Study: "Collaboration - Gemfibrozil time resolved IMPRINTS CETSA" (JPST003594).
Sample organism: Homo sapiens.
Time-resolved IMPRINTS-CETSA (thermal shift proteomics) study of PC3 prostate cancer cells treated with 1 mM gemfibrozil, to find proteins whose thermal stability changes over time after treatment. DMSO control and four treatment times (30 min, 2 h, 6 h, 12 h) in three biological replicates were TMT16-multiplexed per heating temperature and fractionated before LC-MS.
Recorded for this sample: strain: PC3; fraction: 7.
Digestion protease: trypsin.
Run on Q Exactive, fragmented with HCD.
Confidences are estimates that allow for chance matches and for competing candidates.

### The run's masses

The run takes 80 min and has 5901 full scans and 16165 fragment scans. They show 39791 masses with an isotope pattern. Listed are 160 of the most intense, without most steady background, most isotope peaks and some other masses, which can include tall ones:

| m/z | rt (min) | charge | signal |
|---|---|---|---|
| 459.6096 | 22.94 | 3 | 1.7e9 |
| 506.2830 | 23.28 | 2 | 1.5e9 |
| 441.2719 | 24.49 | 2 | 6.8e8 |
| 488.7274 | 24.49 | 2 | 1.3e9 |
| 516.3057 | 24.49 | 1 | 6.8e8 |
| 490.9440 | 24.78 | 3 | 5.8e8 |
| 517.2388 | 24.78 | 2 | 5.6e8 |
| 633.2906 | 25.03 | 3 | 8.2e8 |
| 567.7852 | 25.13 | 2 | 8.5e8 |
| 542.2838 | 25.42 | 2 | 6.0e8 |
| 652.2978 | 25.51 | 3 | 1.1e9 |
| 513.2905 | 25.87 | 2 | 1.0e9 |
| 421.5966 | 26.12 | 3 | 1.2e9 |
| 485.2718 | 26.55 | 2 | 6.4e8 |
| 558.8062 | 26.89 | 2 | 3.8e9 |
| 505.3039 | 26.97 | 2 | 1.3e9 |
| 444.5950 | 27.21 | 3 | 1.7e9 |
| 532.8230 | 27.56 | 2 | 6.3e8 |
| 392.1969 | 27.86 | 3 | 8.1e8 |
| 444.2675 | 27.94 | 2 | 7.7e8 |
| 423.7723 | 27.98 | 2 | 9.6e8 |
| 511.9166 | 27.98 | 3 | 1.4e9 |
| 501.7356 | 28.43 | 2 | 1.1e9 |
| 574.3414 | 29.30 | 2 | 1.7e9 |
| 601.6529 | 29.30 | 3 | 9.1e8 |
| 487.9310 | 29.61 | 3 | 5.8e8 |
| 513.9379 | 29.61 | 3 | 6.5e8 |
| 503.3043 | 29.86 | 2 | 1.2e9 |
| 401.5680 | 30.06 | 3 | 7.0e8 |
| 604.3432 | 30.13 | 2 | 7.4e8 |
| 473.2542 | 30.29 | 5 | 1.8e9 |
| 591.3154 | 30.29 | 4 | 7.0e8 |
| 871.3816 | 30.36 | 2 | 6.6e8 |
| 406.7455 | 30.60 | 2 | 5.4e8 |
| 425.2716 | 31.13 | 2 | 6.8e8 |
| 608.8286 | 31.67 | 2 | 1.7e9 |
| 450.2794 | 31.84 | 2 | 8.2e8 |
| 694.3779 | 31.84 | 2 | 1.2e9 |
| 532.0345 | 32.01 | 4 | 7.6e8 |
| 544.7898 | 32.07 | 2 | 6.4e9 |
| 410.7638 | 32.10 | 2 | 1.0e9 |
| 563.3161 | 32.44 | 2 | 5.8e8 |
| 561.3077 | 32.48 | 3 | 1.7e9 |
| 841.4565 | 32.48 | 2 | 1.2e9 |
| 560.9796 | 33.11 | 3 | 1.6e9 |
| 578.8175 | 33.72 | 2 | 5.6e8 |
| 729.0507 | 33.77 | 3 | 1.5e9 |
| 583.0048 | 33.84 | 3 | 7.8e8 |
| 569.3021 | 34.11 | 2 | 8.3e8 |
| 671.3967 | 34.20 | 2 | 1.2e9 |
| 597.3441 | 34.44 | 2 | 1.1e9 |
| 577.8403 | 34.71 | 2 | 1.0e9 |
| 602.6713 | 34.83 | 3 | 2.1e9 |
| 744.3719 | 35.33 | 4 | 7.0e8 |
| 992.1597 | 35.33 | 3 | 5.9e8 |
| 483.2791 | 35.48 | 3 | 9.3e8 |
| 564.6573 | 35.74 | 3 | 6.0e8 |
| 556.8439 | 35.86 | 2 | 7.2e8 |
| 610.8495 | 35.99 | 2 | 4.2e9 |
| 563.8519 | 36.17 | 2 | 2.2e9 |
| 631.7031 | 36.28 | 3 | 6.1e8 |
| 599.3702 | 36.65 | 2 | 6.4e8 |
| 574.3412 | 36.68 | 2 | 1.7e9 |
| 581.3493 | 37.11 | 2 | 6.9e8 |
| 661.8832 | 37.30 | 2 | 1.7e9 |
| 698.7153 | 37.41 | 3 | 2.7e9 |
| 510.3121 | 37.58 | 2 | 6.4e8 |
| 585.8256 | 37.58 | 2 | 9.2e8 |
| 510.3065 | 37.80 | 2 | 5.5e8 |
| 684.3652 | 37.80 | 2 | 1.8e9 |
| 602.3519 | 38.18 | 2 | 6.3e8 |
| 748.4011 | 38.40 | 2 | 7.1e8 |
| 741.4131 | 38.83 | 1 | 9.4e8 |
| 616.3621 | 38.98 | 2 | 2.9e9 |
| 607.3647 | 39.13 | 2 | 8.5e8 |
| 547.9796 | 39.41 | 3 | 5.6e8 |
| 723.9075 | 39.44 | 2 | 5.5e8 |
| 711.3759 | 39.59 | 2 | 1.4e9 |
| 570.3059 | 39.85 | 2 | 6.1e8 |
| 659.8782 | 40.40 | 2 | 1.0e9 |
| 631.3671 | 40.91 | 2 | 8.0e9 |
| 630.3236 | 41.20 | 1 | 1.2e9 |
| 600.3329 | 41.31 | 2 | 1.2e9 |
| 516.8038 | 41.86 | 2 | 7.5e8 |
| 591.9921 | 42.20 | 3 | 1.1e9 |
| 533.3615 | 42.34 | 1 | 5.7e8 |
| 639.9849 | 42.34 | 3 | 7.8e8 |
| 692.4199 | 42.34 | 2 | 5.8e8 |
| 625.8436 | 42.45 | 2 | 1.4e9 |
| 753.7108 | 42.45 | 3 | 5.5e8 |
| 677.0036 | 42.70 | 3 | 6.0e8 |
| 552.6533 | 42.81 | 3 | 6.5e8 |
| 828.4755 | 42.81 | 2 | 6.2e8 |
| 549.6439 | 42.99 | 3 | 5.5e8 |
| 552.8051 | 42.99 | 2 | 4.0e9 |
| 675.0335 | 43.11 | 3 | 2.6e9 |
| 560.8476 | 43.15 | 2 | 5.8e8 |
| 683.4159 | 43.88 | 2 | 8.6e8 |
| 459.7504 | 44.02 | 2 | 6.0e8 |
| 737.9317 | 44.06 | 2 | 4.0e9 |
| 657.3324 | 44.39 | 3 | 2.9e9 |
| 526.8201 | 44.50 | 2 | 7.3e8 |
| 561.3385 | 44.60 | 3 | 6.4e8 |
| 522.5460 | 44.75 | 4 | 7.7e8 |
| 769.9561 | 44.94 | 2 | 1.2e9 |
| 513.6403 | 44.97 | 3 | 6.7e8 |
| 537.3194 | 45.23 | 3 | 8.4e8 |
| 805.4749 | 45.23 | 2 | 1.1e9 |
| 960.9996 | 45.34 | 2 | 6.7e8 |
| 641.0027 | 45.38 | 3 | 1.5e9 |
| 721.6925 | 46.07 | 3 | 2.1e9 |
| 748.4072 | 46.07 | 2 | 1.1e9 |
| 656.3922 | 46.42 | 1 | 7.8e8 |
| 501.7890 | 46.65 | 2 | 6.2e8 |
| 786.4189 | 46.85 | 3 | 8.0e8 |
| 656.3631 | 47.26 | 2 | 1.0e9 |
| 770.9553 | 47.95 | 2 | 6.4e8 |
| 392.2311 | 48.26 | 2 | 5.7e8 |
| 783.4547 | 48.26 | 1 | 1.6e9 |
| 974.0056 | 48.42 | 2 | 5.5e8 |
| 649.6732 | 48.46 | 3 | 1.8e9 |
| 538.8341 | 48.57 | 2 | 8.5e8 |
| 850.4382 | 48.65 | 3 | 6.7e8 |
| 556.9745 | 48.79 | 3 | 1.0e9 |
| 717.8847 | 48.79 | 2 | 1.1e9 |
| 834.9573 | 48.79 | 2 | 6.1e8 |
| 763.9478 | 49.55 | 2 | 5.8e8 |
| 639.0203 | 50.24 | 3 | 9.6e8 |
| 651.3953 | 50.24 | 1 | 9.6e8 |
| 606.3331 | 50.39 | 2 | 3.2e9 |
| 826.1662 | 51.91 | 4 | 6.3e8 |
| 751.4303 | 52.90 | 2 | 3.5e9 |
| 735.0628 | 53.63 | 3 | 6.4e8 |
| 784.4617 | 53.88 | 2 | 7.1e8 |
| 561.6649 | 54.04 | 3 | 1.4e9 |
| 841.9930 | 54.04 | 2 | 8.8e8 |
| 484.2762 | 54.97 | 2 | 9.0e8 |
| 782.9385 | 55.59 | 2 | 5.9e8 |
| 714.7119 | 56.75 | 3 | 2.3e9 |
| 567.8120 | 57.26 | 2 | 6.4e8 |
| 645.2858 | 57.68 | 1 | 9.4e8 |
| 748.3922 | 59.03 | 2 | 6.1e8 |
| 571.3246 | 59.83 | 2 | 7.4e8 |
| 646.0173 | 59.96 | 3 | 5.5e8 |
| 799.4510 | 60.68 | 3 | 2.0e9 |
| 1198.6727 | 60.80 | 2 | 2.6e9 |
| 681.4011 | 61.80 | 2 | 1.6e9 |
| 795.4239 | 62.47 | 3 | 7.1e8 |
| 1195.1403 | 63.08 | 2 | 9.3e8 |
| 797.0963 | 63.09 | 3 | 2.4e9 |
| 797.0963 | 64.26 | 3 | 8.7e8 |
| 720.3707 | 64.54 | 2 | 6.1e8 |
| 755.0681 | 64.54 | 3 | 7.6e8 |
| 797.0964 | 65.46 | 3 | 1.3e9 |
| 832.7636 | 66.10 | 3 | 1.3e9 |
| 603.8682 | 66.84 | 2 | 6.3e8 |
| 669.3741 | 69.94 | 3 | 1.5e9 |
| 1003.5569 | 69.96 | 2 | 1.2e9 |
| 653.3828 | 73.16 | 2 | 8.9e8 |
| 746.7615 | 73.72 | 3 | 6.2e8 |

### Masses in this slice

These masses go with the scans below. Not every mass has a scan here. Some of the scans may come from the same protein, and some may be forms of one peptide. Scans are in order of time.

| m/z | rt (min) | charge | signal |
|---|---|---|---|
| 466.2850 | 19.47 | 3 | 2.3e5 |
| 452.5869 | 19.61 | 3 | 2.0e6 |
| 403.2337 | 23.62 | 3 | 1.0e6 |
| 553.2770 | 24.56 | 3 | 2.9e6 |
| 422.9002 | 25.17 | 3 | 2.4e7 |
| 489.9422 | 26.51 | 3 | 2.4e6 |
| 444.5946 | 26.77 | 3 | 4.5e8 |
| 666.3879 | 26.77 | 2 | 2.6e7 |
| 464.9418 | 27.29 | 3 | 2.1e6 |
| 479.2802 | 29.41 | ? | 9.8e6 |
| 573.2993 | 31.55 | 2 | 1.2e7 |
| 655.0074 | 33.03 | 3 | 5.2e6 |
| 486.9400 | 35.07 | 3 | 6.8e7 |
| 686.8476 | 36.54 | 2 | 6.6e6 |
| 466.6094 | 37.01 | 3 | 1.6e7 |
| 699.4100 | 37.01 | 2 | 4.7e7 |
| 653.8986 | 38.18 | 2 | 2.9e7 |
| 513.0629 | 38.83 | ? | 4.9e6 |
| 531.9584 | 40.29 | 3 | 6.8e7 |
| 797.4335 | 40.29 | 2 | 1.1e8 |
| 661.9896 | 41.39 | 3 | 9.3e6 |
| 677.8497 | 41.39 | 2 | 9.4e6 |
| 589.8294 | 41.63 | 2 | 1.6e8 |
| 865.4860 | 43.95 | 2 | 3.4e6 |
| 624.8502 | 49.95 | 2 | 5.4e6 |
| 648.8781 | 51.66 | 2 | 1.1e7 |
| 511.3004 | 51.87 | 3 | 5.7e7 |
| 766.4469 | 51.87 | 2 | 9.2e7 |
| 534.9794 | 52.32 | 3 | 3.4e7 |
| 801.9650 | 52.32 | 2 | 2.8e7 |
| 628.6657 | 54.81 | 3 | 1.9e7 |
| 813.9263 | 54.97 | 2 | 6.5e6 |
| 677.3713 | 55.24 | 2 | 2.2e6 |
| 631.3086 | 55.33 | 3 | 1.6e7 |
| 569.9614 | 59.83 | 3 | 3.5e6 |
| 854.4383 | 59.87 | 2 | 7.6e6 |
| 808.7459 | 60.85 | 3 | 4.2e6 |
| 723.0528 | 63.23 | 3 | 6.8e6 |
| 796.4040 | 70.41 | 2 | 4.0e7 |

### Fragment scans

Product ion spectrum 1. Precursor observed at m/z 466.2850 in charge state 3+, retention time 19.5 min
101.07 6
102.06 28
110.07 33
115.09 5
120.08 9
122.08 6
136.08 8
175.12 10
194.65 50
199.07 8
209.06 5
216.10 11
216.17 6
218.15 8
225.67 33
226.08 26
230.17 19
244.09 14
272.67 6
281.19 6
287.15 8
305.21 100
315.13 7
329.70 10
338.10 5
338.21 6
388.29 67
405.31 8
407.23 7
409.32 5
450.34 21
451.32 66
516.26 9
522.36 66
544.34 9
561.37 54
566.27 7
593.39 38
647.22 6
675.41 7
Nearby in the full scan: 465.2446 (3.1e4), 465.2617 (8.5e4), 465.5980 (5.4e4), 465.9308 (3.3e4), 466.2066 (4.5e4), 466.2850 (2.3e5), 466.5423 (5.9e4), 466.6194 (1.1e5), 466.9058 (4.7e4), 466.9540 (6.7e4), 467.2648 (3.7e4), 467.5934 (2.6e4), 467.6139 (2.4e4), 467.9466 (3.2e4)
Best hit: K[TMTpro]QNEAAK[TMTpro], probability 40%
Peaks accounted for:
101.07 imm Q
102.06 imm E
272.67 b2-17(2+)
281.19 b2(2+)
305.21 cleaved tag
315.13 internal-NEA
329.70 b3-17(2+)
338.21 b3(2+)
405.31 a1
451.32 y1
522.36 y2
544.34 b2-17
561.37 b2
593.39 y3
675.41 b3

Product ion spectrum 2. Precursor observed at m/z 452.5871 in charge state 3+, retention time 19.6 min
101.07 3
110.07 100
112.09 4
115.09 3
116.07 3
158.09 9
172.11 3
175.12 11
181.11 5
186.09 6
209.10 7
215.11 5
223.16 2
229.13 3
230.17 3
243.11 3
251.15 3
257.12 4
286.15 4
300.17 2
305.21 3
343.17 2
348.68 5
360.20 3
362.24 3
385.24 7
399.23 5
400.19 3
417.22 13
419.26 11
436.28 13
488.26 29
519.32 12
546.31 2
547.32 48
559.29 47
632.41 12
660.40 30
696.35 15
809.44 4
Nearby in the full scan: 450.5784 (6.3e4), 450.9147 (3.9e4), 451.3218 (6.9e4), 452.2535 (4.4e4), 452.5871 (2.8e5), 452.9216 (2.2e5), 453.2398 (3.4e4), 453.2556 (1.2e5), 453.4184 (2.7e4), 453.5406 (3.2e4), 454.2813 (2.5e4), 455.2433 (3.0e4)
Best hit: [TMTpro]-GGQLHAAGGAGR, probability 99%
Peaks accounted for:
101.07 imm Q
110.07 imm H
112.09 imm R-17
158.09 y1-17
175.12 y1
181.11 internal-HA-28
186.09 internal-GQ
209.10 internal-HA
215.11 y2-17
223.16 internal-LH-28
243.11 internal-GGAG
251.15 internal-LH
257.12 internal-AAGG
286.15 y3-17
305.21 cleaved tag
343.17 y4-17
348.68 y8(2+)
360.20 y4
362.24 b1
399.23 b5(2+)
400.19 y5-17
417.22 y5
419.26 b2
488.26 y6
519.32 a3
547.32 b3
559.29 y7
632.41 a4
660.40 b4
696.35 y8
809.44 y9

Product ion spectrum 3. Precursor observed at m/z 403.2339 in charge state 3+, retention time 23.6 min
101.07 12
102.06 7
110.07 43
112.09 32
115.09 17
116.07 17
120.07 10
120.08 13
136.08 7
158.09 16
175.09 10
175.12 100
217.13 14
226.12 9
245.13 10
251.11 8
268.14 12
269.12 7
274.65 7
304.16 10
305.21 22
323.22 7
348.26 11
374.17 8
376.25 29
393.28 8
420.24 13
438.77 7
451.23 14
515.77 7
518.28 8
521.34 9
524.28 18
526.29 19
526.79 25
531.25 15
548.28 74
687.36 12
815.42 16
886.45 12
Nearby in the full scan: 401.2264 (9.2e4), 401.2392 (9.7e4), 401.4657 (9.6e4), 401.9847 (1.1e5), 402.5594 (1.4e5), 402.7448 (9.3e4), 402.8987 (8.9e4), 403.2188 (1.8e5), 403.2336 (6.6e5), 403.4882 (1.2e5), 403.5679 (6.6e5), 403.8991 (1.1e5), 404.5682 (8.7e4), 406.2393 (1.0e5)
Best hit: [TMTpro]-AQRPFER, probability 99%
Peaks accounted for:
101.07 imm Q
102.06 imm E
112.09 imm R-17
120.08 imm F
158.09 y1-17
175.12 y1
217.13 internal-PF-28
226.12 y3(2+)
245.13 internal-PF
274.65 y4(2+)
304.16 y2
305.21 cleaved tag
348.26 a1
374.17 internal-PFE
376.25 b1
451.23 y3
531.25 y4-17
548.28 y4
687.36 y5-17
815.42 y6-17

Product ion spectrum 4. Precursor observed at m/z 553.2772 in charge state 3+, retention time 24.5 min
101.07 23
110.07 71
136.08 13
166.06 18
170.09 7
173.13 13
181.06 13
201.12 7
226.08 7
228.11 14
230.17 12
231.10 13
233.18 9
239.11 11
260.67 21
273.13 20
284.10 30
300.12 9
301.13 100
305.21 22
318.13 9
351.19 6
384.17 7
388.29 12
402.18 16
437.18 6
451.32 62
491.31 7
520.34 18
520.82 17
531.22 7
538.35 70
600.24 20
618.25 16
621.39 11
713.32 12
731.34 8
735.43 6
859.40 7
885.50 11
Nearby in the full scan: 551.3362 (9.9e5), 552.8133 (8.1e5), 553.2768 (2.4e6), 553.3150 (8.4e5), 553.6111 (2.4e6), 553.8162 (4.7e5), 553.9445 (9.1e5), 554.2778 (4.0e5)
Best hit: YHTESLQNM[Oxidation]SK[TMTpro], probability 99%
Peaks accounted for:
101.07 imm Q
110.07 imm H
136.08 imm Y
173.13 internal-SL-28
201.12 internal-SL
231.10 internal-TE
239.11 internal-HT
260.67 y2-18(2+)
273.13 a2
300.12 internal-TES-18
301.13 b2
305.21 cleaved tag
318.13 internal-TES
384.17 b3-18
402.18 b3
451.32 y1
520.34 y2-18
531.22 b4
538.35 y2
600.24 b5-18
618.25 b5
621.39 y3-64
713.32 b6-18
731.34 b6
735.43 y4-64
859.40 b7

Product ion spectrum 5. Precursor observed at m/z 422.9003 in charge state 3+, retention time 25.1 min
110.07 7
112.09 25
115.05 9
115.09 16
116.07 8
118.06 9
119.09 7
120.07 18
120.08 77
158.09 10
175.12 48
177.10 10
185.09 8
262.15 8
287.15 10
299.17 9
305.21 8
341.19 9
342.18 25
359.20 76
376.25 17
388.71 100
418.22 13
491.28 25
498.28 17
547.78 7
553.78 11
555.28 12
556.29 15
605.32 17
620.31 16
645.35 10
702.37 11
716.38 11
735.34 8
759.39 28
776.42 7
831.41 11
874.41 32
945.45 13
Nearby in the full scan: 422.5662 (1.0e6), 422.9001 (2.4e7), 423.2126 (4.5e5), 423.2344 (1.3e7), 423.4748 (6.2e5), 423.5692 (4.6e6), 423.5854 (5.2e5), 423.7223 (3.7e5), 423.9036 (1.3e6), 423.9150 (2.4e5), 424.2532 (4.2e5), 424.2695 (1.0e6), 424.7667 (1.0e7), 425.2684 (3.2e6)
Best hit: [TMTpro]-ADGGFRPSR, probability 99%
Peaks accounted for:
112.09 imm R-17
120.08 imm F
158.09 y1-17
175.12 y1
185.09 internal-PS
262.15 y2
305.21 cleaved tag
341.19 y3-18
342.18 y3-17
359.20 y3
376.25 b1
388.71 y7(2+)
418.22 internal-GGFR
491.28 b2
498.28 y4-17
605.32 b4
645.35 y5-17
702.37 y6-17
759.39 y7-17
776.42 y7
874.41 y8-17

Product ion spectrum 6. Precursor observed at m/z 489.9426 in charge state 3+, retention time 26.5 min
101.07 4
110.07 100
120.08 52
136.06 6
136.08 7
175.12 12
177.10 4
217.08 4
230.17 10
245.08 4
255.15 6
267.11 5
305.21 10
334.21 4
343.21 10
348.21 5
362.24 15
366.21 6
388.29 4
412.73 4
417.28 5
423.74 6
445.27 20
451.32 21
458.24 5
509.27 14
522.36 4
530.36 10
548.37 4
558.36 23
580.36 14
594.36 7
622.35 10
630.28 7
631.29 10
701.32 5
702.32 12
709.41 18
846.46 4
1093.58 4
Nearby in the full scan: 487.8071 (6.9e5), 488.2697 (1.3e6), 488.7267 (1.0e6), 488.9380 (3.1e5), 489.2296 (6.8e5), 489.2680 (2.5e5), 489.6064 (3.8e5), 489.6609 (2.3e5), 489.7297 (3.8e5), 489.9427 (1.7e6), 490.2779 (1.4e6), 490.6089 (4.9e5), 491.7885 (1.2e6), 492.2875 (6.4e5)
Best hit: [TMTpro]-GM[Oxidation]LHEEK[TMTpro], probability 99%
Peaks accounted for:
110.07 imm H
267.11 internal-HE
305.21 cleaved tag
362.24 b1
423.74 y4(2+)
445.27 b2-64
451.32 y1
509.27 b2
558.36 b3-64
580.36 y2
594.36 a3
622.35 b3
709.41 y3
846.46 y4

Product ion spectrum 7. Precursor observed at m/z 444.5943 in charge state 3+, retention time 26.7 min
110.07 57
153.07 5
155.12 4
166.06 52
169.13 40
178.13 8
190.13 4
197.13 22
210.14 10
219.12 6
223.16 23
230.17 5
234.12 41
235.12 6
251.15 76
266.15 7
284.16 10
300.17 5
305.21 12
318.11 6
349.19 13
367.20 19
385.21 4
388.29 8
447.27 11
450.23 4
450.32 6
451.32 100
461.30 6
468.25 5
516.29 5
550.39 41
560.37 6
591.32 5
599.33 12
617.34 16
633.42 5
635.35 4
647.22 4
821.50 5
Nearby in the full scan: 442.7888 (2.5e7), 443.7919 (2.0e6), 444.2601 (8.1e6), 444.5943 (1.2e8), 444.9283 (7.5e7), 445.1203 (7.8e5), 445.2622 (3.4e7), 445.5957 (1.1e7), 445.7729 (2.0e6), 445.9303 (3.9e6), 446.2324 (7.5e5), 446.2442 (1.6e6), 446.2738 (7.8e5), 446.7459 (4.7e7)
Best hit: IHPVSTM[Oxidation]VK[TMTpro], probability 99%
Peaks accounted for:
110.07 imm H
169.13 internal-PV-28
197.13 internal-PV
223.16 a2
235.12 internal-HP
251.15 b2
266.15 internal-PVS-18
284.16 internal-PVS
305.21 cleaved tag
385.21 internal-PVST
447.27 b4
451.32 y1
516.29 b5-18
550.39 y2
617.34 b6-18
633.42 y3-64
635.35 b6
821.50 y5-64

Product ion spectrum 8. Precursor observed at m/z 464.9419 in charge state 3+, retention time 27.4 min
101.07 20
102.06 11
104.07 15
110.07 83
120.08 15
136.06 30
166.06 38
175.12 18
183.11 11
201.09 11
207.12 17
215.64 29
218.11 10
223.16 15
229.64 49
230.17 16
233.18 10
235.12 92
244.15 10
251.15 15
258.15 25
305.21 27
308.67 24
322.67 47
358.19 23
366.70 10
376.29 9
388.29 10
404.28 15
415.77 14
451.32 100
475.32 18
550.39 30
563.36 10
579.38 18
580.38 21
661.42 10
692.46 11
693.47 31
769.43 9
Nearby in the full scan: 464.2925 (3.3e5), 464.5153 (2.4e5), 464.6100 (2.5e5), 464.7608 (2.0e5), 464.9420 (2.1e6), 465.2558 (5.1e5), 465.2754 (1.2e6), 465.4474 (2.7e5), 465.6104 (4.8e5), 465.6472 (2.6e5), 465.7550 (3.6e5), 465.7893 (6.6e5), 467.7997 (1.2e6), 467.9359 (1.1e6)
Best hit: [TMTpro]-H[Oxidation]GEAQVK[TMTpro], probability 90%
Peaks accounted for:
101.07 imm Q
102.06 imm E
110.07 imm H
229.64 b1(2+)
258.15 b2(2+)
305.21 cleaved tag
322.67 b3(2+)
358.19 b4(2+)
451.32 y1
550.39 y2
661.42 y3-17

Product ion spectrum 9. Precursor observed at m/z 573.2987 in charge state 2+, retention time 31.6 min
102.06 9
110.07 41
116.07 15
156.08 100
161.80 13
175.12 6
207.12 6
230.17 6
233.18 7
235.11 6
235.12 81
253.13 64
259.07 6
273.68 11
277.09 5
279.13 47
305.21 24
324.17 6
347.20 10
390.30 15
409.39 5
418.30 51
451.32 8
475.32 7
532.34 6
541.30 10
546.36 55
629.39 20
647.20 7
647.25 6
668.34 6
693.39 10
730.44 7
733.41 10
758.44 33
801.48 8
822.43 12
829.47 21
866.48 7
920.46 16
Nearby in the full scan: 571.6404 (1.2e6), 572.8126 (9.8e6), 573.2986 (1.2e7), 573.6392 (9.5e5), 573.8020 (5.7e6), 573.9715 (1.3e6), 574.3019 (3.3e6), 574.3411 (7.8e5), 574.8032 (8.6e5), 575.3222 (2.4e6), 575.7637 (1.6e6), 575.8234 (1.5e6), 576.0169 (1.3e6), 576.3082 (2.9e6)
Best hit: [TMTpro]-LQM[Oxidation]EAPH, probability 99%
Peaks accounted for:
102.06 imm E
110.07 imm H
156.08 y1
235.12 y2-18
253.13 y2
259.07 internal-M[Oxidation]E-18
277.09 internal-M[Oxidation]E
305.21 cleaved tag
324.17 y3
390.30 a1
418.30 b1
541.30 precursor-64(2+)
546.36 b2
629.39 b3-64
693.39 b3
758.44 b4-64
822.43 b4
829.47 b5-64

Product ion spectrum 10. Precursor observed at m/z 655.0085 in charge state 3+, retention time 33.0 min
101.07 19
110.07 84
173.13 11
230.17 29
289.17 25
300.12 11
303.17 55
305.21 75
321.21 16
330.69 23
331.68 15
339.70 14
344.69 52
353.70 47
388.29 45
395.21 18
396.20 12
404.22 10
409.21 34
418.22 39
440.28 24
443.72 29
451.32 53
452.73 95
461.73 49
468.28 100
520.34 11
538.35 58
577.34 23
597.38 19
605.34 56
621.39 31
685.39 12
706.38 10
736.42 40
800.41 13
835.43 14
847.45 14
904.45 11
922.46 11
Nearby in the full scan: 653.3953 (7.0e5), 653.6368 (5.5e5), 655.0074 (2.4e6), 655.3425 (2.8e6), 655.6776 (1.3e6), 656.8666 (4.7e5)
Best hit: [TMTpro]-YHTESLQN[Deamidated]M[Oxidation]SK[TMTpro], probability 90%
Peaks accounted for:
101.07 imm Q
110.07 imm H
303.17 b2(2+)
305.21 cleaved tag
344.69 b3-18(2+)
353.70 b3(2+)
409.21 b4-18(2+)
418.22 b4(2+)
440.28 a1
451.32 y1
452.73 b5-18(2+)
461.73 b5(2+)
468.28 b1
520.34 y2-18
538.35 y2
577.34 a2
605.34 b2
621.39 y3-64
685.39 y3
706.38 b3
736.42 y4-64
800.41 y4
835.43 b4
904.45 b5-18
922.46 b5

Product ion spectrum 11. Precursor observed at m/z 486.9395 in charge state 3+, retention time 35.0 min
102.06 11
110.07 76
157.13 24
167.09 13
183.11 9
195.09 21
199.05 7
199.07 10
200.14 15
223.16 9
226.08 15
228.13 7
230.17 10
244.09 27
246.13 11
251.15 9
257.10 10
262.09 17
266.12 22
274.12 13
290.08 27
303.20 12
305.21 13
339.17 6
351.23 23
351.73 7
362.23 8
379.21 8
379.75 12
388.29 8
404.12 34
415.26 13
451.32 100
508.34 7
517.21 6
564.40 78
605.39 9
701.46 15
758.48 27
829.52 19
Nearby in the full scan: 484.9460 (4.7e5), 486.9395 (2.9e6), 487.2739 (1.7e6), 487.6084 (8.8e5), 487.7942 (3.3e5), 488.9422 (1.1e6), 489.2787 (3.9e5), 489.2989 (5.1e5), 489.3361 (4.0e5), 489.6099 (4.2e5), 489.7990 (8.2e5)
Best hit: LC[Carbamidomethyl]ENIAGHLK[TMTpro], probability 99%
Peaks accounted for:
102.06 imm E
110.07 imm H
167.09 internal-GH-28
195.09 internal-GH
200.14 internal-NI-28
223.16 internal-HL-28
226.08 internal-EN-18
228.13 internal-NI
244.09 internal-EN
246.13 a2
251.15 internal-HL
262.09 internal-C[Carbamidomethyl]E-28
266.12 internal-AGH
274.12 b2
290.08 internal-C[Carbamidomethyl]E
305.21 cleaved tag
351.23 y3(2+)
379.21 internal-IAGH
379.75 y4(2+)
404.12 internal-C[Carbamidomethyl]EN
415.26 y5(2+)
451.32 y1
517.21 b4
564.40 y2
701.46 y3
758.48 y4
829.52 y5

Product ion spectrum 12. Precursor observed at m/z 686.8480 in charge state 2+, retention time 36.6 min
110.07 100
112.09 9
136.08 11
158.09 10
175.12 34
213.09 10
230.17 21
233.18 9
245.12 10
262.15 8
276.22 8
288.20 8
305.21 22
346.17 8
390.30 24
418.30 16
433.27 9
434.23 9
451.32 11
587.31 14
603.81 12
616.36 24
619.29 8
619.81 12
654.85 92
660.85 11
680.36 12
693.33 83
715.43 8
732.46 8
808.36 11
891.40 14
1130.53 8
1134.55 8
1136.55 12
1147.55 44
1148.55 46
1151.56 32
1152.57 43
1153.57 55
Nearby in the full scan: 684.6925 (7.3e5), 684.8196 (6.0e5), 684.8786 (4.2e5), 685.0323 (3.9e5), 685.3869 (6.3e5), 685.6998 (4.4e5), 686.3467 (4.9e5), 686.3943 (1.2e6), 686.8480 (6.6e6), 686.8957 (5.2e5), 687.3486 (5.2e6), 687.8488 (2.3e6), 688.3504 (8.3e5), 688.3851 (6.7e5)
Best hit: [TMTpro]-LM[Oxidation]DVC[Carbamidomethyl]ATSR, probability 99%
Peaks accounted for:
112.09 imm R-17
158.09 y1-17
175.12 y1
245.12 y2-17
262.15 y2
305.21 cleaved tag
346.17 y3-17
390.30 a1
418.30 b1
434.23 y4
616.36 b3-64
654.85 precursor-64(2+)
680.36 b3
693.33 y6
715.43 b4-64
808.36 y7
891.40 y8-64

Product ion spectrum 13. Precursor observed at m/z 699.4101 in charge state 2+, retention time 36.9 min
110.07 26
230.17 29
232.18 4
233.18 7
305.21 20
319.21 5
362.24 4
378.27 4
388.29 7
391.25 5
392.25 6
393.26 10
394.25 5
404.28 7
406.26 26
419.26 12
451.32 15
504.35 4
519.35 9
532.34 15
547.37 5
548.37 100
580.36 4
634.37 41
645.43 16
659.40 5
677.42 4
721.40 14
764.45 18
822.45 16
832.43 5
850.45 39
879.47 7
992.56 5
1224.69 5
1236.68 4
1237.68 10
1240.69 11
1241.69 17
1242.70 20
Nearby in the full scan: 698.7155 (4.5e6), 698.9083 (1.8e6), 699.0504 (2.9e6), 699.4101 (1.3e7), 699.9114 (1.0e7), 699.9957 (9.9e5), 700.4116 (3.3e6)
Best hit: [TMTpro]-TLDSEPK[TMTpro], probability 99%
Peaks accounted for:
305.21 cleaved tag
378.27 a1
406.26 b1
451.32 y1
519.35 b2
548.37 y2
634.37 b3
659.40 y3-18
677.42 y3
721.40 b4
764.45 y4
822.45 a5
832.43 b5-18
850.45 b5
879.47 y5
992.56 y6

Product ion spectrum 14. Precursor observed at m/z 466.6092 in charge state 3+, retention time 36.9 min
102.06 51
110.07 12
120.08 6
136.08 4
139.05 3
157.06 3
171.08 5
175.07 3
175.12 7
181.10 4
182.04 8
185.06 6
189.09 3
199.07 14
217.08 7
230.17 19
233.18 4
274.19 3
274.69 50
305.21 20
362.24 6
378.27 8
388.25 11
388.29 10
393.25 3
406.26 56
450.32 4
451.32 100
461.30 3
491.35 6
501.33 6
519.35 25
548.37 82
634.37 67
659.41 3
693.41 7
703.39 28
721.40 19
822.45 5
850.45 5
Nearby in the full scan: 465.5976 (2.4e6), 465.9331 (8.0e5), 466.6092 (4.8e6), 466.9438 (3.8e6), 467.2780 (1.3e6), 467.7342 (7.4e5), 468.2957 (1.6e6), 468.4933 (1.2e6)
The same neutral mass as scan 13, at another charge and at about the same time. The peaks in common include that scan's b1, b2, b3, b4, b5, y1 and y2.
Best hit: [TMTpro]-TLDSEPK[TMTpro], probability 99%
Peaks accounted for:
102.06 imm E
189.09 internal-SE-28
199.07 internal-SE-18
217.08 internal-SE
274.69 y2(2+)
305.21 cleaved tag
378.27 a1
406.26 b1
451.32 y1
491.35 a2
501.33 b2-18
519.35 b2
548.37 y2
634.37 b3
659.41 y3-18
693.41 a4
703.39 b4-18
721.40 b4
822.45 a5
850.45 b5

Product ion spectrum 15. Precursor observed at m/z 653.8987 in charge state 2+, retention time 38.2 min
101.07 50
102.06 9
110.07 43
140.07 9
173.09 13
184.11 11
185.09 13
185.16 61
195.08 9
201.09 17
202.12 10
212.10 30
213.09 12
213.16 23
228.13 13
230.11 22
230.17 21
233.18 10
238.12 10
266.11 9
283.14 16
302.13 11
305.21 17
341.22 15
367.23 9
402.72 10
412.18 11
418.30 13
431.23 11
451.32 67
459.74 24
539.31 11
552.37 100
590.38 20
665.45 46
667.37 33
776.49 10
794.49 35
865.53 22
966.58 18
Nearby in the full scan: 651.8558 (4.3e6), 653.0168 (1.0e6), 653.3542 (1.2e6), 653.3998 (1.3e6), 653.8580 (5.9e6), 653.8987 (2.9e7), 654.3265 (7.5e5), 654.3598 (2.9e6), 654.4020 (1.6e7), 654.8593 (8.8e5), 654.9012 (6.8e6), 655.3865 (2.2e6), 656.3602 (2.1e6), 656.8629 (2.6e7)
Best hit: LVQTAELTK[TMTpro], probability 99%
Peaks accounted for:
101.07 imm Q
102.06 imm E
173.09 internal-TA
185.16 a2
201.09 internal-AE
202.12 internal-QT-28
212.10 internal-QT-18
213.16 b2
228.13 internal-VQ
230.11 internal-QT
302.13 internal-TAE
305.21 cleaved tag
341.22 b3
451.32 y1
552.37 y2
665.45 y3
776.49 y4-18
794.49 y4
865.53 y5
966.58 y6

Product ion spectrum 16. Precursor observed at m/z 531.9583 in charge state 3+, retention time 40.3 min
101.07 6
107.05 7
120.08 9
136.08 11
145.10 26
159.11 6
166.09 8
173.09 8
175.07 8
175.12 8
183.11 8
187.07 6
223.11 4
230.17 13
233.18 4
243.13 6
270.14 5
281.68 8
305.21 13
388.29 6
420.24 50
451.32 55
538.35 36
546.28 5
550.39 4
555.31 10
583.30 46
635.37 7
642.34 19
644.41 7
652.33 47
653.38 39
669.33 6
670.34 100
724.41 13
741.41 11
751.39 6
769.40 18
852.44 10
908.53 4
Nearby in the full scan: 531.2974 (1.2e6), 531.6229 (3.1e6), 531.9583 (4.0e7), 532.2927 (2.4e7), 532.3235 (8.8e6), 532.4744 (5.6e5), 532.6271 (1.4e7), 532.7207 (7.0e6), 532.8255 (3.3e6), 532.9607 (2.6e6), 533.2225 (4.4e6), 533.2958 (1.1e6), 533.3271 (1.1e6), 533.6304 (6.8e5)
Best hit: [TMTpro]-DYSVTAN[Deamidated]SK[TMTpro], probability 99%
Peaks accounted for:
136.08 imm Y
145.10 internal-TA-28
173.09 internal-TA
187.07 internal-AN[Deamidated]
305.21 cleaved tag
420.24 b1
451.32 y1
538.35 y2
555.31 a2
583.30 b2
635.37 y3-18
642.34 a3
652.33 b3-18
653.38 y3
670.34 b3
724.41 y4
741.41 a4
751.39 b4-18
769.40 b4
852.44 b5-18

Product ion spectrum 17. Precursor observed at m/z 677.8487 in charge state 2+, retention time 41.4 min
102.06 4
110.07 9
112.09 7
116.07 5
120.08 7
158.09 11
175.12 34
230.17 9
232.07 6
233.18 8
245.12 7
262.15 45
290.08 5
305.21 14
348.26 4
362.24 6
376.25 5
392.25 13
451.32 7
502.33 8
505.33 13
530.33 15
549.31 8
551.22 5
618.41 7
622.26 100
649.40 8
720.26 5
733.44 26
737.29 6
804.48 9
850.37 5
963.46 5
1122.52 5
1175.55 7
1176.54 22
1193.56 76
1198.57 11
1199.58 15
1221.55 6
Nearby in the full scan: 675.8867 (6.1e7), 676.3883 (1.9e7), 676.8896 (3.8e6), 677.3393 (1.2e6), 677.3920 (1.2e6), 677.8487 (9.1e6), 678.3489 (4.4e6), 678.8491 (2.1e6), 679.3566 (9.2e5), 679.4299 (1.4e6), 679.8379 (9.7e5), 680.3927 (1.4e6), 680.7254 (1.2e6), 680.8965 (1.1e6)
Best hit: [TMTpro]-SLLDAC[Carbamidomethyl]ESR, probability 99%
Peaks accounted for:
102.06 imm E
112.09 imm R-17
158.09 y1-17
175.12 y1
232.07 internal-AC[Carbamidomethyl]
245.12 y2-17
262.15 y2
290.08 internal-C[Carbamidomethyl]E
305.21 cleaved tag
392.25 b1
505.33 b2
551.22 y4
618.41 b3
622.26 y5
720.26 y6-17
733.44 b4
737.29 y6
804.48 b5
850.37 y7
963.46 y8

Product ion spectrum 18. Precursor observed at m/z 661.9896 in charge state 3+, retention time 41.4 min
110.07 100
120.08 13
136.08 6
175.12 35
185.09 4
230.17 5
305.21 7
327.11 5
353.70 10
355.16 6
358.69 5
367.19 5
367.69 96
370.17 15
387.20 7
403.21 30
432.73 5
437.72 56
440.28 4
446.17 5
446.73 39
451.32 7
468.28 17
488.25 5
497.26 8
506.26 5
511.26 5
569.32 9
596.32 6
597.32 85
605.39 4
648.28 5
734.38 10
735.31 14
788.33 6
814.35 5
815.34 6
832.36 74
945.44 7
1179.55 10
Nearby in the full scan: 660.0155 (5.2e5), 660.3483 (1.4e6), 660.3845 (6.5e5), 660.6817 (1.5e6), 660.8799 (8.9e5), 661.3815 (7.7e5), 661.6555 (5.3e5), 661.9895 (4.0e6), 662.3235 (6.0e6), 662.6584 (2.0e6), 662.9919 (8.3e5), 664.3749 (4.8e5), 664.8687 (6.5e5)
Best hit: [TMTpro]-YEHASFIPSC[Carbamidomethyl]TPDR, probability 99%
Peaks accounted for:
110.07 imm H
120.08 imm F
136.08 imm Y
175.12 y1
185.09 internal-PS
305.21 cleaved tag
358.69 b3-18(2+)
367.69 b3(2+)
370.17 y3-17
387.20 y3
403.21 b4(2+)
437.72 b5-18(2+)
440.28 a1
446.17 internal-PSC[Carbamidomethyl]T
446.73 b5(2+)
468.28 b1
488.25 y4
511.26 b6-18(2+)
569.32 a2
597.32 b2
648.28 y5
734.38 b3
735.31 y6
814.35 y7-18
815.34 y7-17
832.36 y7
945.44 y8
1179.55 y10

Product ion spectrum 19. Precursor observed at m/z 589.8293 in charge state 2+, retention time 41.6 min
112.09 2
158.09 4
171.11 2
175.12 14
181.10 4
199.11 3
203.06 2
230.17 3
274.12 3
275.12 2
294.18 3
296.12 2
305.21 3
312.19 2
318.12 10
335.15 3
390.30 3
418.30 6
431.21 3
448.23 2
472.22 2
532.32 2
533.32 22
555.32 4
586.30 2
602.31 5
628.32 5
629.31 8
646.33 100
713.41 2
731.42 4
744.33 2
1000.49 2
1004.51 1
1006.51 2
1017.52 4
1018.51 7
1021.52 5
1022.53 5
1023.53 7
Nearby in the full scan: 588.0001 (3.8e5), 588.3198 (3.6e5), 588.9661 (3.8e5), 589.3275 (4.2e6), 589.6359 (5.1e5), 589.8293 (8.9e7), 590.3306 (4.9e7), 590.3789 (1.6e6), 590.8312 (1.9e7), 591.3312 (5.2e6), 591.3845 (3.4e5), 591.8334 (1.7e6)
Best hit: [TMTpro]-IDPTLC[Carbamidomethyl]R, probability 99%
Peaks accounted for:
112.09 imm R-17
158.09 y1-17
171.11 internal-PT-28
175.12 y1
181.10 internal-PT-18
199.11 internal-PT
274.12 internal-LC[Carbamidomethyl]
294.18 internal-PTL-18
305.21 cleaved tag
312.19 internal-PTL
318.12 y2-17
335.15 y2
390.30 a1
418.30 b1
431.21 y3-17
448.23 y3
472.22 internal-PTLC[Carbamidomethyl]
533.32 b2
628.32 y5-18
629.31 y5-17
646.33 y5
713.41 b4-18
731.42 b4
744.33 y6-17

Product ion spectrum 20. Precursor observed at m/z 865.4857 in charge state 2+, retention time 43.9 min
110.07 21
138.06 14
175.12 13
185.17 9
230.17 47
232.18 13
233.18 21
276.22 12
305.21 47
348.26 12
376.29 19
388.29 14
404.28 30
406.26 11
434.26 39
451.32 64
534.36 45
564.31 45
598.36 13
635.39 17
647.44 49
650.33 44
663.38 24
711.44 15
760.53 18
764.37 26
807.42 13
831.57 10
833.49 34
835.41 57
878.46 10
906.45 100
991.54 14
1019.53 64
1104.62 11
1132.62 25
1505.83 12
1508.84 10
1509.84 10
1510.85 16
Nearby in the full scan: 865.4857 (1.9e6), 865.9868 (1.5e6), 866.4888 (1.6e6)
Best hit: [TMTpro]-ETDNAAIIM[Oxidation]K[TMTpro], probability 99%
Peaks accounted for:
305.21 cleaved tag
406.26 a1
434.26 b1
451.32 y1
534.36 y2-64
598.36 y2
647.44 y3-64
650.33 b3
711.44 y3
760.53 y4-64
764.37 b4
807.42 a5
831.57 y5-64
833.49 precursor-64(2+)
835.41 b5
878.46 a6
906.45 b6
991.54 a7
1019.53 b7
1104.62 a8
1132.62 b8

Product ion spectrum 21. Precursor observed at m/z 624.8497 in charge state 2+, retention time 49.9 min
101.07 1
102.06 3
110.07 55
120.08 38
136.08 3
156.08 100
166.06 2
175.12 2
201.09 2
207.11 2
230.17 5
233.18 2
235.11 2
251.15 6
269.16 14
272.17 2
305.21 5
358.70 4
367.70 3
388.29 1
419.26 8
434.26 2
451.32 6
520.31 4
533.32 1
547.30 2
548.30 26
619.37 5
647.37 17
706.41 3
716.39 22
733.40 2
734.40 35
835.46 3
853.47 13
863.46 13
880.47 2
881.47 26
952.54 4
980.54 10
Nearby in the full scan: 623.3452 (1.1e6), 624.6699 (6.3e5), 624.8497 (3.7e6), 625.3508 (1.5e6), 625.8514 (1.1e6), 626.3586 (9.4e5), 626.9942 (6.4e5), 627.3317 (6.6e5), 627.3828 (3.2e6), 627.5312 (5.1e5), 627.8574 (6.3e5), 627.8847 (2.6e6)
Best hit: [TMTpro]-NEVSFVIH, probability 99%
Peaks accounted for:
102.06 imm E
110.07 imm H
120.08 imm F
156.08 y1
207.11 internal-SF-28
235.11 internal-SF
251.15 y2-18
269.16 y2
305.21 cleaved tag
419.26 b1
520.31 a2
548.30 b2
619.37 a3
647.37 b3
706.41 a4
716.39 b4-18
734.40 b4
853.47 a5
863.46 b5-18
881.47 b5
952.54 a6
980.54 b6

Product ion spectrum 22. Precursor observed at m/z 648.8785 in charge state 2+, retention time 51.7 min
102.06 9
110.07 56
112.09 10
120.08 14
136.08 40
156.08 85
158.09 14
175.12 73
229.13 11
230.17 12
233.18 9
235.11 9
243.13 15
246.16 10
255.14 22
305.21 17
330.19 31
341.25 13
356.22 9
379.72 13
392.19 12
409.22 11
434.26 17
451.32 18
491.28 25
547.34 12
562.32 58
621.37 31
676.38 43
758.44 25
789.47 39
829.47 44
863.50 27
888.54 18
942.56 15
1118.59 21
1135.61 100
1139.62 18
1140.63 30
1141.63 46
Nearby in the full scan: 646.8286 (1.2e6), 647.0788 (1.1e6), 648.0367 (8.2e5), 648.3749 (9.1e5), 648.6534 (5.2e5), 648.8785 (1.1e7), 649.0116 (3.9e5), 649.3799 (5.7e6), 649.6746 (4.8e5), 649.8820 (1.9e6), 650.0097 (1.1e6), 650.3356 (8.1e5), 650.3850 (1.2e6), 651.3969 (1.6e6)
Best hit: [TMTpro]-ELELVYAR, probability 99%
Peaks accounted for:
102.06 imm E
112.09 imm R-17
136.08 imm Y
158.09 y1-17
175.12 y1
229.13 y2-17
246.16 y2
305.21 cleaved tag
356.22 internal-LEL
392.19 y3-17
409.22 y3
434.26 b1
547.34 b2
621.37 y5
676.38 b3
789.47 b4
863.50 y7
888.54 b5

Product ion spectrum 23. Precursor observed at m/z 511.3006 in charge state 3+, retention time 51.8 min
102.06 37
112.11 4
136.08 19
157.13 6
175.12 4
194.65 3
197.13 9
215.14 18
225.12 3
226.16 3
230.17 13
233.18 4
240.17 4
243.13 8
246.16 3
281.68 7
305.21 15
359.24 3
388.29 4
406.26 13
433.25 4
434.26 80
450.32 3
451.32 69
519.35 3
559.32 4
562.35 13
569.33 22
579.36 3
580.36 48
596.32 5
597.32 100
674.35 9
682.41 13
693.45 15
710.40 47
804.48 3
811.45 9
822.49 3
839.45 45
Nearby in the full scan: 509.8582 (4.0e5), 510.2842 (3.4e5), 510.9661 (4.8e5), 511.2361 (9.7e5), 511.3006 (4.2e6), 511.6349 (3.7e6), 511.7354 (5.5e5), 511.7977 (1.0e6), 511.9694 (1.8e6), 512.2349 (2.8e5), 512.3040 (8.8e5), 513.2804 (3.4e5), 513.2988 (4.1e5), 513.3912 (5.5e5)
Best hit: [TMTpro]-EYLELEK[TMTpro], probability 98%
Peaks accounted for:
102.06 imm E
136.08 imm Y
215.14 internal-LE-28
225.12 internal-LE-18
226.16 y1(2+)
243.13 internal-LE
281.68 y2-18(2+)
305.21 cleaved tag
406.26 a1
434.26 b1
451.32 y1
562.35 y2-18
569.33 a2
580.36 y2
597.32 b2
682.41 a3
693.45 y3
710.40 b3
804.48 y4-18
811.45 a4
822.49 y4
839.45 b4

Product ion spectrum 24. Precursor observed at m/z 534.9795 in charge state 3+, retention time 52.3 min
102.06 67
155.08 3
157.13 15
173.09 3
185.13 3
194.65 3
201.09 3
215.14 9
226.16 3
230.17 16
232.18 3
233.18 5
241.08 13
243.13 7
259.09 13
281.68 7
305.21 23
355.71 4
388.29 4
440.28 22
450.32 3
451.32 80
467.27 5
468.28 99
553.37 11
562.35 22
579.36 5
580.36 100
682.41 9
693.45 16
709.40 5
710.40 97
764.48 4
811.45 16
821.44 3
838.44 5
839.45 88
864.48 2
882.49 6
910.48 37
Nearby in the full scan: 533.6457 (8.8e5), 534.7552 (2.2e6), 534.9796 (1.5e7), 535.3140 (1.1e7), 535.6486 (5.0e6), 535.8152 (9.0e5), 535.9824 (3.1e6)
Best hit: [TMTpro]-YIEEAIEK[TMTpro], probability 99%
Peaks accounted for:
102.06 imm E
157.13 internal-AI-28
173.09 internal-EA-28
185.13 internal-AI
201.09 internal-EA
215.14 internal-IE-28
226.16 y1(2+)
241.08 internal-EE-18
243.13 internal-IE
259.09 internal-EE
281.68 y2-18(2+)
305.21 cleaved tag
440.28 a1
451.32 y1
468.28 b1
553.37 a2
562.35 y2-18
580.36 y2
682.41 a3
693.45 y3
710.40 b3
764.48 y4
811.45 a4
821.44 b4-18
839.45 b4
882.49 a5
910.48 b5

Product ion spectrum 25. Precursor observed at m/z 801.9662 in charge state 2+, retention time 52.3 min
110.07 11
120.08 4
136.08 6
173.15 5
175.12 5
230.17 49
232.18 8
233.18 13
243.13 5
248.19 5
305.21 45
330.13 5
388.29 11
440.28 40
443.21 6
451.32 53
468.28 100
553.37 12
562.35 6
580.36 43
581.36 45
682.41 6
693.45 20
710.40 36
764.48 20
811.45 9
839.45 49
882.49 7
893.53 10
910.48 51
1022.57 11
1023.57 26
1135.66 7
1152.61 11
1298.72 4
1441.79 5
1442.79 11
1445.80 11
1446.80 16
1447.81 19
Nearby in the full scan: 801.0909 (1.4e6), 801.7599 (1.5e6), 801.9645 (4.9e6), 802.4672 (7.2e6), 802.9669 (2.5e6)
The same neutral mass as scan 24, in a different charge state and at about the same time. The peaks in common include that scan's b1, b3, b4, b5, y1, y2, y3 and y4.
Best hit: [TMTpro]-YIEEAIEK[TMTpro], probability 99%
Peaks accounted for:
136.08 imm Y
243.13 internal-IE
305.21 cleaved tag
330.13 internal-EEA
440.28 a1
443.21 internal-IEEA
451.32 y1
468.28 b1
553.37 a2
562.35 y2-18
580.36 y2
581.36 b2
682.41 a3
693.45 y3
710.40 b3
764.48 y4
811.45 a4
839.45 b4
882.49 a5
893.53 y5
910.48 b5
1022.57 y6
1023.57 b6
1135.66 y7
1152.61 b7

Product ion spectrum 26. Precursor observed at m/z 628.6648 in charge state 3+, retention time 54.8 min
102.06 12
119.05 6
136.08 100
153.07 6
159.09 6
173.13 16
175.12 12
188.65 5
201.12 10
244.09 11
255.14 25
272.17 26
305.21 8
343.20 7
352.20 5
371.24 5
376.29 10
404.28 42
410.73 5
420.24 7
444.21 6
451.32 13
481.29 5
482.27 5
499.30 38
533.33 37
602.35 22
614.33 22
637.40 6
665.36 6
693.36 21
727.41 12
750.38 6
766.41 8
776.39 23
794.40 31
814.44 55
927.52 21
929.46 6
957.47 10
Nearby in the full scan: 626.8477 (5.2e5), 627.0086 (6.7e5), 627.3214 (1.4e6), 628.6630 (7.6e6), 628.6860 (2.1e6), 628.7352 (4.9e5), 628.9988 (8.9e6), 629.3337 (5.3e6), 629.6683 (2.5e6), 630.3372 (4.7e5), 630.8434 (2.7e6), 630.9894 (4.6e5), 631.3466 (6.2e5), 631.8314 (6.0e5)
Best hit: [TMTpro]-VEC[Carbamidomethyl]TYISIDQVPR, probability 99%
Peaks accounted for:
102.06 imm E
136.08 imm Y
173.13 internal-IS-28
175.12 y1
201.12 internal-IS
244.09 internal-DQ
255.14 y2-17
272.17 y2
305.21 cleaved tag
371.24 y3
376.29 a1
404.28 b1
444.21 internal-SIDQ
481.29 y4-18
482.27 y4-17
499.30 y4
533.33 b2
614.33 y5
665.36 a3
693.36 b3
727.41 y6
766.41 a4
776.39 b4-18
794.40 b4
814.44 y7
927.52 y8
957.47 b5

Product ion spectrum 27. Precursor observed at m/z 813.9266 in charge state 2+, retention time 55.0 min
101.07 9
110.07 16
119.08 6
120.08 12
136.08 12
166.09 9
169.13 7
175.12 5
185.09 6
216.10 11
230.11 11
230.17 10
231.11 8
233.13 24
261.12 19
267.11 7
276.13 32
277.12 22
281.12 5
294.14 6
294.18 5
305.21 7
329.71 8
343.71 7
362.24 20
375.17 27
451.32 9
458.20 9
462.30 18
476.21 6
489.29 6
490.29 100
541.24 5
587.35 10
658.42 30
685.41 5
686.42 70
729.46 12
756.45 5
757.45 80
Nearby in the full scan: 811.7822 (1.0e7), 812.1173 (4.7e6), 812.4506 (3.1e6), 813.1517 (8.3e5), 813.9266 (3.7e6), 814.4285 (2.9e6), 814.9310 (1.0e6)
Best hit: [TMTpro]-GQPVAPYNTTQF, probability 99%
Peaks accounted for:
101.07 imm Q
120.08 imm F
136.08 imm Y
166.09 y1
216.10 internal-NT
230.11 internal-TQ
233.13 internal-PY-28
261.12 internal-PY
276.13 y2-18
277.12 y2-17
294.14 y2
305.21 cleaved tag
362.24 b1
375.17 internal-PYN
462.30 a2
476.21 internal-PYNT
490.29 b2
587.35 b3
658.42 a4
686.42 b4
729.46 a5
757.45 b5

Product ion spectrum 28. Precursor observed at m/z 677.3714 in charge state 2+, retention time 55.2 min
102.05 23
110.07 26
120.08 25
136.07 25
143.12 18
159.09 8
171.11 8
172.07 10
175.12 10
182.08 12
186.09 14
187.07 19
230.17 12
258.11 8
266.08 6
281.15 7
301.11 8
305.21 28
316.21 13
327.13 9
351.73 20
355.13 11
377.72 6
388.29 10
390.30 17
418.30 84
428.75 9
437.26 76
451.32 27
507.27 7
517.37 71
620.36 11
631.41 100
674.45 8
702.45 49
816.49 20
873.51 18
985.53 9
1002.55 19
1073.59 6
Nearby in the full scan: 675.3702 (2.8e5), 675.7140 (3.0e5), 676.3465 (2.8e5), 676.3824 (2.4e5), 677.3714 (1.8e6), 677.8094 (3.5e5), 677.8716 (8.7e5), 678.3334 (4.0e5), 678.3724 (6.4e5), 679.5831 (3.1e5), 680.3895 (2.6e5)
Best hit: [TMTpro]-LVNANGEAVY, probability 99%
Peaks accounted for:
102.05 imm E
136.07 imm Y
143.12 internal-AV-28
171.11 internal-AV
172.07 internal-NG
182.08 y1
186.09 internal-NA
187.07 internal-GE
258.11 internal-GEA
281.15 y2
301.11 internal-NGE
305.21 cleaved tag
390.30 a1
418.30 b1
517.37 b2
631.41 b3
674.45 a4
702.45 b4
816.49 b5
873.51 b6
985.53 b7-17
1002.55 b7
1073.59 b8

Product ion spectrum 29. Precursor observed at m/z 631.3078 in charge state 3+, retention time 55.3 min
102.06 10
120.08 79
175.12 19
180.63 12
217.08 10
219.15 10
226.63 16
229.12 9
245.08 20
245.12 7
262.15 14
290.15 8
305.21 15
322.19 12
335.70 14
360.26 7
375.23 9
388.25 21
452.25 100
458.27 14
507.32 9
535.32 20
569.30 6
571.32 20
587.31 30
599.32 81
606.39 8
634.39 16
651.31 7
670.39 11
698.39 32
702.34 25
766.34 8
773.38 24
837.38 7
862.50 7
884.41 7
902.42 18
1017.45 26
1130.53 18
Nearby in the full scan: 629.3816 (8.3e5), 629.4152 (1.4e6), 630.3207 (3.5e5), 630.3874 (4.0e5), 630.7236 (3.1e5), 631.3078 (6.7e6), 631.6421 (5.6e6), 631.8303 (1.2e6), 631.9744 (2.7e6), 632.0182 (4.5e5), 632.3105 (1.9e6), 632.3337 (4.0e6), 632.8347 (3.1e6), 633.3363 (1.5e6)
Best hit: [TMTpro]-M[Oxidation]FVLDEADEM[Oxidation]LSR, probability 99%
Peaks accounted for:
102.06 imm E
120.08 imm F
175.12 y1
217.08 internal-DE-28
229.12 internal-LD
245.08 internal-DE
245.12 y2-17
262.15 y2
305.21 cleaved tag
375.23 y3
452.25 b1
458.27 y4-64
535.32 b2-64
571.32 a2
587.31 y5-64
599.32 b2
634.39 b3-64
651.31 y5
670.39 a3
698.39 b3
702.34 y6-64
766.34 y6
773.38 y7-64
837.38 y7
862.50 b5-64
902.42 y8-64
1017.45 y9-64
1130.53 y10-64

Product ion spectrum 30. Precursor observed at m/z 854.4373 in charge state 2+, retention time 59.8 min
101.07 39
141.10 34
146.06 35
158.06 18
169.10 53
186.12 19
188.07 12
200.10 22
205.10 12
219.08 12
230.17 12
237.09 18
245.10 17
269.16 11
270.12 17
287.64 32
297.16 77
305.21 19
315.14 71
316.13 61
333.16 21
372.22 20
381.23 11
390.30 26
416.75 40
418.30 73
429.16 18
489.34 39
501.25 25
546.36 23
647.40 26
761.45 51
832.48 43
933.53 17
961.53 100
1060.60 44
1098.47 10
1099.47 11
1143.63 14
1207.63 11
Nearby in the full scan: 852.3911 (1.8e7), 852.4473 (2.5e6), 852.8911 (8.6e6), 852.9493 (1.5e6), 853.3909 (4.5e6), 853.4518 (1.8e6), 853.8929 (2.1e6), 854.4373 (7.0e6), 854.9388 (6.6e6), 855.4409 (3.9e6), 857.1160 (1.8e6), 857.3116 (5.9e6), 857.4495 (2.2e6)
Best hit: [TMTpro]-IAGTNAEVM[Oxidation]PAQW, probability 99%
Peaks accounted for:
101.07 imm Q
141.10 internal-PA-28
169.10 internal-PA
200.10 internal-AQ
205.10 y1
245.10 internal-M[Oxidation]P
297.16 internal-PAQ
305.21 cleaved tag
315.14 y2-18
316.13 y2-17
333.16 y2
390.30 a1
418.30 b1
489.34 b2
501.25 y4
546.36 b3
647.40 b4
761.45 b5
832.48 b6
933.53 a7
961.53 b7
1060.60 b8
1143.63 b9-64
1207.63 b9

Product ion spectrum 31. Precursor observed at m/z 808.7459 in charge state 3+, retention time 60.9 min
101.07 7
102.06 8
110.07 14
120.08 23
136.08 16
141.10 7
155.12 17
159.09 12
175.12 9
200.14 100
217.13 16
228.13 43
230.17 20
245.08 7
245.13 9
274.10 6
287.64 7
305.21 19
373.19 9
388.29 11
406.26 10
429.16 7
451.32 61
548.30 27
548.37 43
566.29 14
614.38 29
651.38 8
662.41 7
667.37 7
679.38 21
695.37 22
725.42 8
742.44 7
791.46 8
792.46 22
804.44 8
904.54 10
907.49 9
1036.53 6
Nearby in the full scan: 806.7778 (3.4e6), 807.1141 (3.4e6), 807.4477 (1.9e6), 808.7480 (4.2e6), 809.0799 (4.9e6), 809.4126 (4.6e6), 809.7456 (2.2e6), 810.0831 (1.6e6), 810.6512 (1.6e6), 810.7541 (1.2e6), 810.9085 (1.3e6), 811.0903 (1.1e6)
Best hit: [TMTpro]-TC[Carbamidomethyl]LLN[Deamidated]ETGDEPFQYK[TMTpro], probability 99%
Peaks accounted for:
101.07 imm Q
102.06 imm E
120.08 imm F
136.08 imm Y
274.10 internal-TGD
305.21 cleaved tag
373.19 internal-PFQ
406.26 b1
451.32 y1
566.29 b2
614.38 y2
651.38 a3
679.38 b3
725.42 y3-17
742.44 y3
792.46 b4
907.49 b5
1036.53 b6

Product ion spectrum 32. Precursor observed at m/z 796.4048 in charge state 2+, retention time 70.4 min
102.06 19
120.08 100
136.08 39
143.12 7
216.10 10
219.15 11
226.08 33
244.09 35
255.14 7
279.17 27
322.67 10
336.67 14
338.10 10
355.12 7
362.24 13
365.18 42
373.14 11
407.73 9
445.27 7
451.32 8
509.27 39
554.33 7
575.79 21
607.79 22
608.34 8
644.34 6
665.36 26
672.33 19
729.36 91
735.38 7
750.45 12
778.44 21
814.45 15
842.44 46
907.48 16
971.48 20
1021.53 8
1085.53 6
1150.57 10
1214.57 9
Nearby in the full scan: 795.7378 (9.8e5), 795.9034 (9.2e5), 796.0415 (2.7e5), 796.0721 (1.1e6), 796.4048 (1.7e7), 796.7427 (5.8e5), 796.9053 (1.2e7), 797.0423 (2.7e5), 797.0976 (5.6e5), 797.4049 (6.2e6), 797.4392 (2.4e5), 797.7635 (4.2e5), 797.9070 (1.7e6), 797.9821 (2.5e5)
Best hit: [TMTpro]-GM[Oxidation]YGIENEVFL, probability 99%
Peaks accounted for:
102.06 imm E
120.08 imm F
136.08 imm Y
216.10 internal-EN-28
226.08 internal-EN-18
244.09 internal-EN
279.17 y2
355.12 internal-ENE-18
362.24 b1
373.14 internal-ENE
445.27 b2-64
509.27 b2
608.34 b3-64
644.34 a3
665.36 b4-64
672.33 b3
729.36 b4
778.44 b5-64
814.45 a5
842.44 b5
907.48 b6-64
971.48 b6
1021.53 b7-64
1085.53 b7
1150.57 b8-64
1214.57 b8

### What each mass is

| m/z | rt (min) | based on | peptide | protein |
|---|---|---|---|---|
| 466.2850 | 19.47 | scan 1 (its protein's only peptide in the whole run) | K[TMTpro]QNEAAK[TMTpro] (only a guess) | NOLC1, if the peptide is right (rests on one peptide) |
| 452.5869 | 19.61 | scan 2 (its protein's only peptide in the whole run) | [TMTpro]-GGQLHAAGGAGR | SCRIB (rests on one peptide) |
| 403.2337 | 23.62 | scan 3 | [TMTpro]-AQRPFER | MIA3 |
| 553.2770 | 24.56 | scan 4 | YHTESLQNM[Oxidation]SK[TMTpro] | HEXIM1 |
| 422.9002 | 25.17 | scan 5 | [TMTpro]-ADGGFRPSR | NADK2 |
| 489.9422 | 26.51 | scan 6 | [TMTpro]-GM[Oxidation]LHEEK[TMTpro] | MIA3 |
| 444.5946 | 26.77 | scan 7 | IHPVSTM[Oxidation]VK[TMTpro] | LDHB |
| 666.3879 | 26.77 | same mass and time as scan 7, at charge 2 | IHPVSTM[Oxidation]VK[TMTpro] | LDHB |
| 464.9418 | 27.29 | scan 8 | [TMTpro]-H[Oxidation]GEAQVK[TMTpro] | PGAM1 (or a close relative) |
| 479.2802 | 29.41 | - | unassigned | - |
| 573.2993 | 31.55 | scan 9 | [TMTpro]-LQM[Oxidation]EAPH | EIF4A1 |
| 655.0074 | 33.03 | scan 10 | [TMTpro]-YHTESLQN[Deamidated]M[Oxidation]SK[TMTpro] | HEXIM1 |
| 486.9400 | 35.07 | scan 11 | LC[Carbamidomethyl]ENIAGHLK[TMTpro] | CAT |
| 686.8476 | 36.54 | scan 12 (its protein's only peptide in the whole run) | [TMTpro]-LM[Oxidation]DVC[Carbamidomethyl]ATSR | CDK4 (rests on one peptide) |
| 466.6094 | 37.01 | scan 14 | [TMTpro]-TLDSEPK[TMTpro] | GLUL |
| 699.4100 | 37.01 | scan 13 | [TMTpro]-TLDSEPK[TMTpro] | GLUL |
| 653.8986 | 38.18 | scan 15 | LVQTAELTK[TMTpro] | GMFG (or a close relative) |
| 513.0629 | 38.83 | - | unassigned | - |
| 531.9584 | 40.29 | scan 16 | [TMTpro]-DYSVTAN[Deamidated]SK[TMTpro] | LDHB |
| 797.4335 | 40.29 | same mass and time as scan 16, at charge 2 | [TMTpro]-DYSVTAN[Deamidated]SK[TMTpro] | LDHB |
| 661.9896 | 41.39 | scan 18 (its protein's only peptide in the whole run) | [TMTpro]-YEHASFIPSC[Carbamidomethyl]TPDR | RABEPK (rests on one peptide) |
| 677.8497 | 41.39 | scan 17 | [TMTpro]-SLLDAC[Carbamidomethyl]ESR | SPTBN1 |
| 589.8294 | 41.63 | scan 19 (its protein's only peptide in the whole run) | [TMTpro]-IDPTLC[Carbamidomethyl]R | EIF2S3B (or a close relative) (rests on one peptide) |
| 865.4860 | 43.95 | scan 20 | [TMTpro]-ETDNAAIIM[Oxidation]K[TMTpro] | GMFG |
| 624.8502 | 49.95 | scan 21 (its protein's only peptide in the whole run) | [TMTpro]-NEVSFVIH | SEPHS1 (or a close relative) (rests on one peptide) |
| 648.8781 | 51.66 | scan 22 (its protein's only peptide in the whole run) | [TMTpro]-ELELVYAR | MVP (rests on one peptide) |
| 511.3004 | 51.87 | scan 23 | [TMTpro]-EYLELEK[TMTpro] | HEXIM1 |
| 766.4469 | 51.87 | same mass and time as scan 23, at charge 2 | [TMTpro]-EYLELEK[TMTpro] | HEXIM1 |
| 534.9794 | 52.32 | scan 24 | [TMTpro]-YIEEAIEK[TMTpro] | GLUL |
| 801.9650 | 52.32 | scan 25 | [TMTpro]-YIEEAIEK[TMTpro] | GLUL |
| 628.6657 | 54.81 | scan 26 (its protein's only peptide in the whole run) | [TMTpro]-VEC[Carbamidomethyl]TYISIDQVPR | SCRN1 (rests on one peptide) |
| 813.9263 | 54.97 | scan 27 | [TMTpro]-GQPVAPYNTTQF | HEXIM1 (or a close relative) |
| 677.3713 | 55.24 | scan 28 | [TMTpro]-LVNANGEAVY | CAT |
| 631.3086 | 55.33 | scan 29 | [TMTpro]-M[Oxidation]FVLDEADEM[Oxidation]LSR | EIF4A1 (or a close relative) |
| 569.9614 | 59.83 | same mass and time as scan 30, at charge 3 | [TMTpro]-IAGTNAEVM[Oxidation]PAQW | GLUL |
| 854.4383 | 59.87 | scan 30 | [TMTpro]-IAGTNAEVM[Oxidation]PAQW | GLUL |
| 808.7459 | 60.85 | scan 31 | [TMTpro]-TC[Carbamidomethyl]LLN[Deamidated]ETGDEPFQYK[TMTpro] | GLUL |
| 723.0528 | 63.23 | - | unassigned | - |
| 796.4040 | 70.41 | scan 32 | [TMTpro]-GM[Oxidation]YGIENEVFL | LDHB |

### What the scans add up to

- Scans 3 and 6: 2 peptides of Transport and Golgi organization protein 1 homolog (MIA3, Q5JRA6). These scans cover residues 538-544 and 821-827 of its 1907 residues.
- Scans 4, 10, 23 and 27: 3 peptides of Protein HEXIM1 (HEXIM1, O94992). These scans cover residues 197-208, 274-284 and 290-296 of its 359 residues. 1 of the peptides could also come from a close relative.
- Scans 7, 16 and 32: 3 peptides of L-lactate dehydrogenase B chain (LDHB, P07195). These scans cover residues 83-91 and 271-290 of its 334 residues.
- Scans 9 and 29: 2 peptides of Eukaryotic initiation factor 4A-I (EIF4A1, P60842). These scans cover residues 147-153 and 178-190 of its 406 residues. 1 of the peptides could also come from a close relative.
- Scans 11 and 28: 2 peptides of Catalase (CAT, P04040). These scans cover residues 222-231 and 459-468 of its 527 residues.
- Scans 13, 14, 24, 25, 30 and 31: 4 peptides of Glutamine synthetase (GLUL, P15104). These scans cover residues 46-52, 190-202, 269-276 and 358-372 of its 373 residues.
- Scans 15 and 20: 2 peptides of Glia maturation factor gamma (GMFG, O60234). These scans cover residues 26-35 and 111-119 of its 142 residues. 1 of the peptides could also come from a close relative.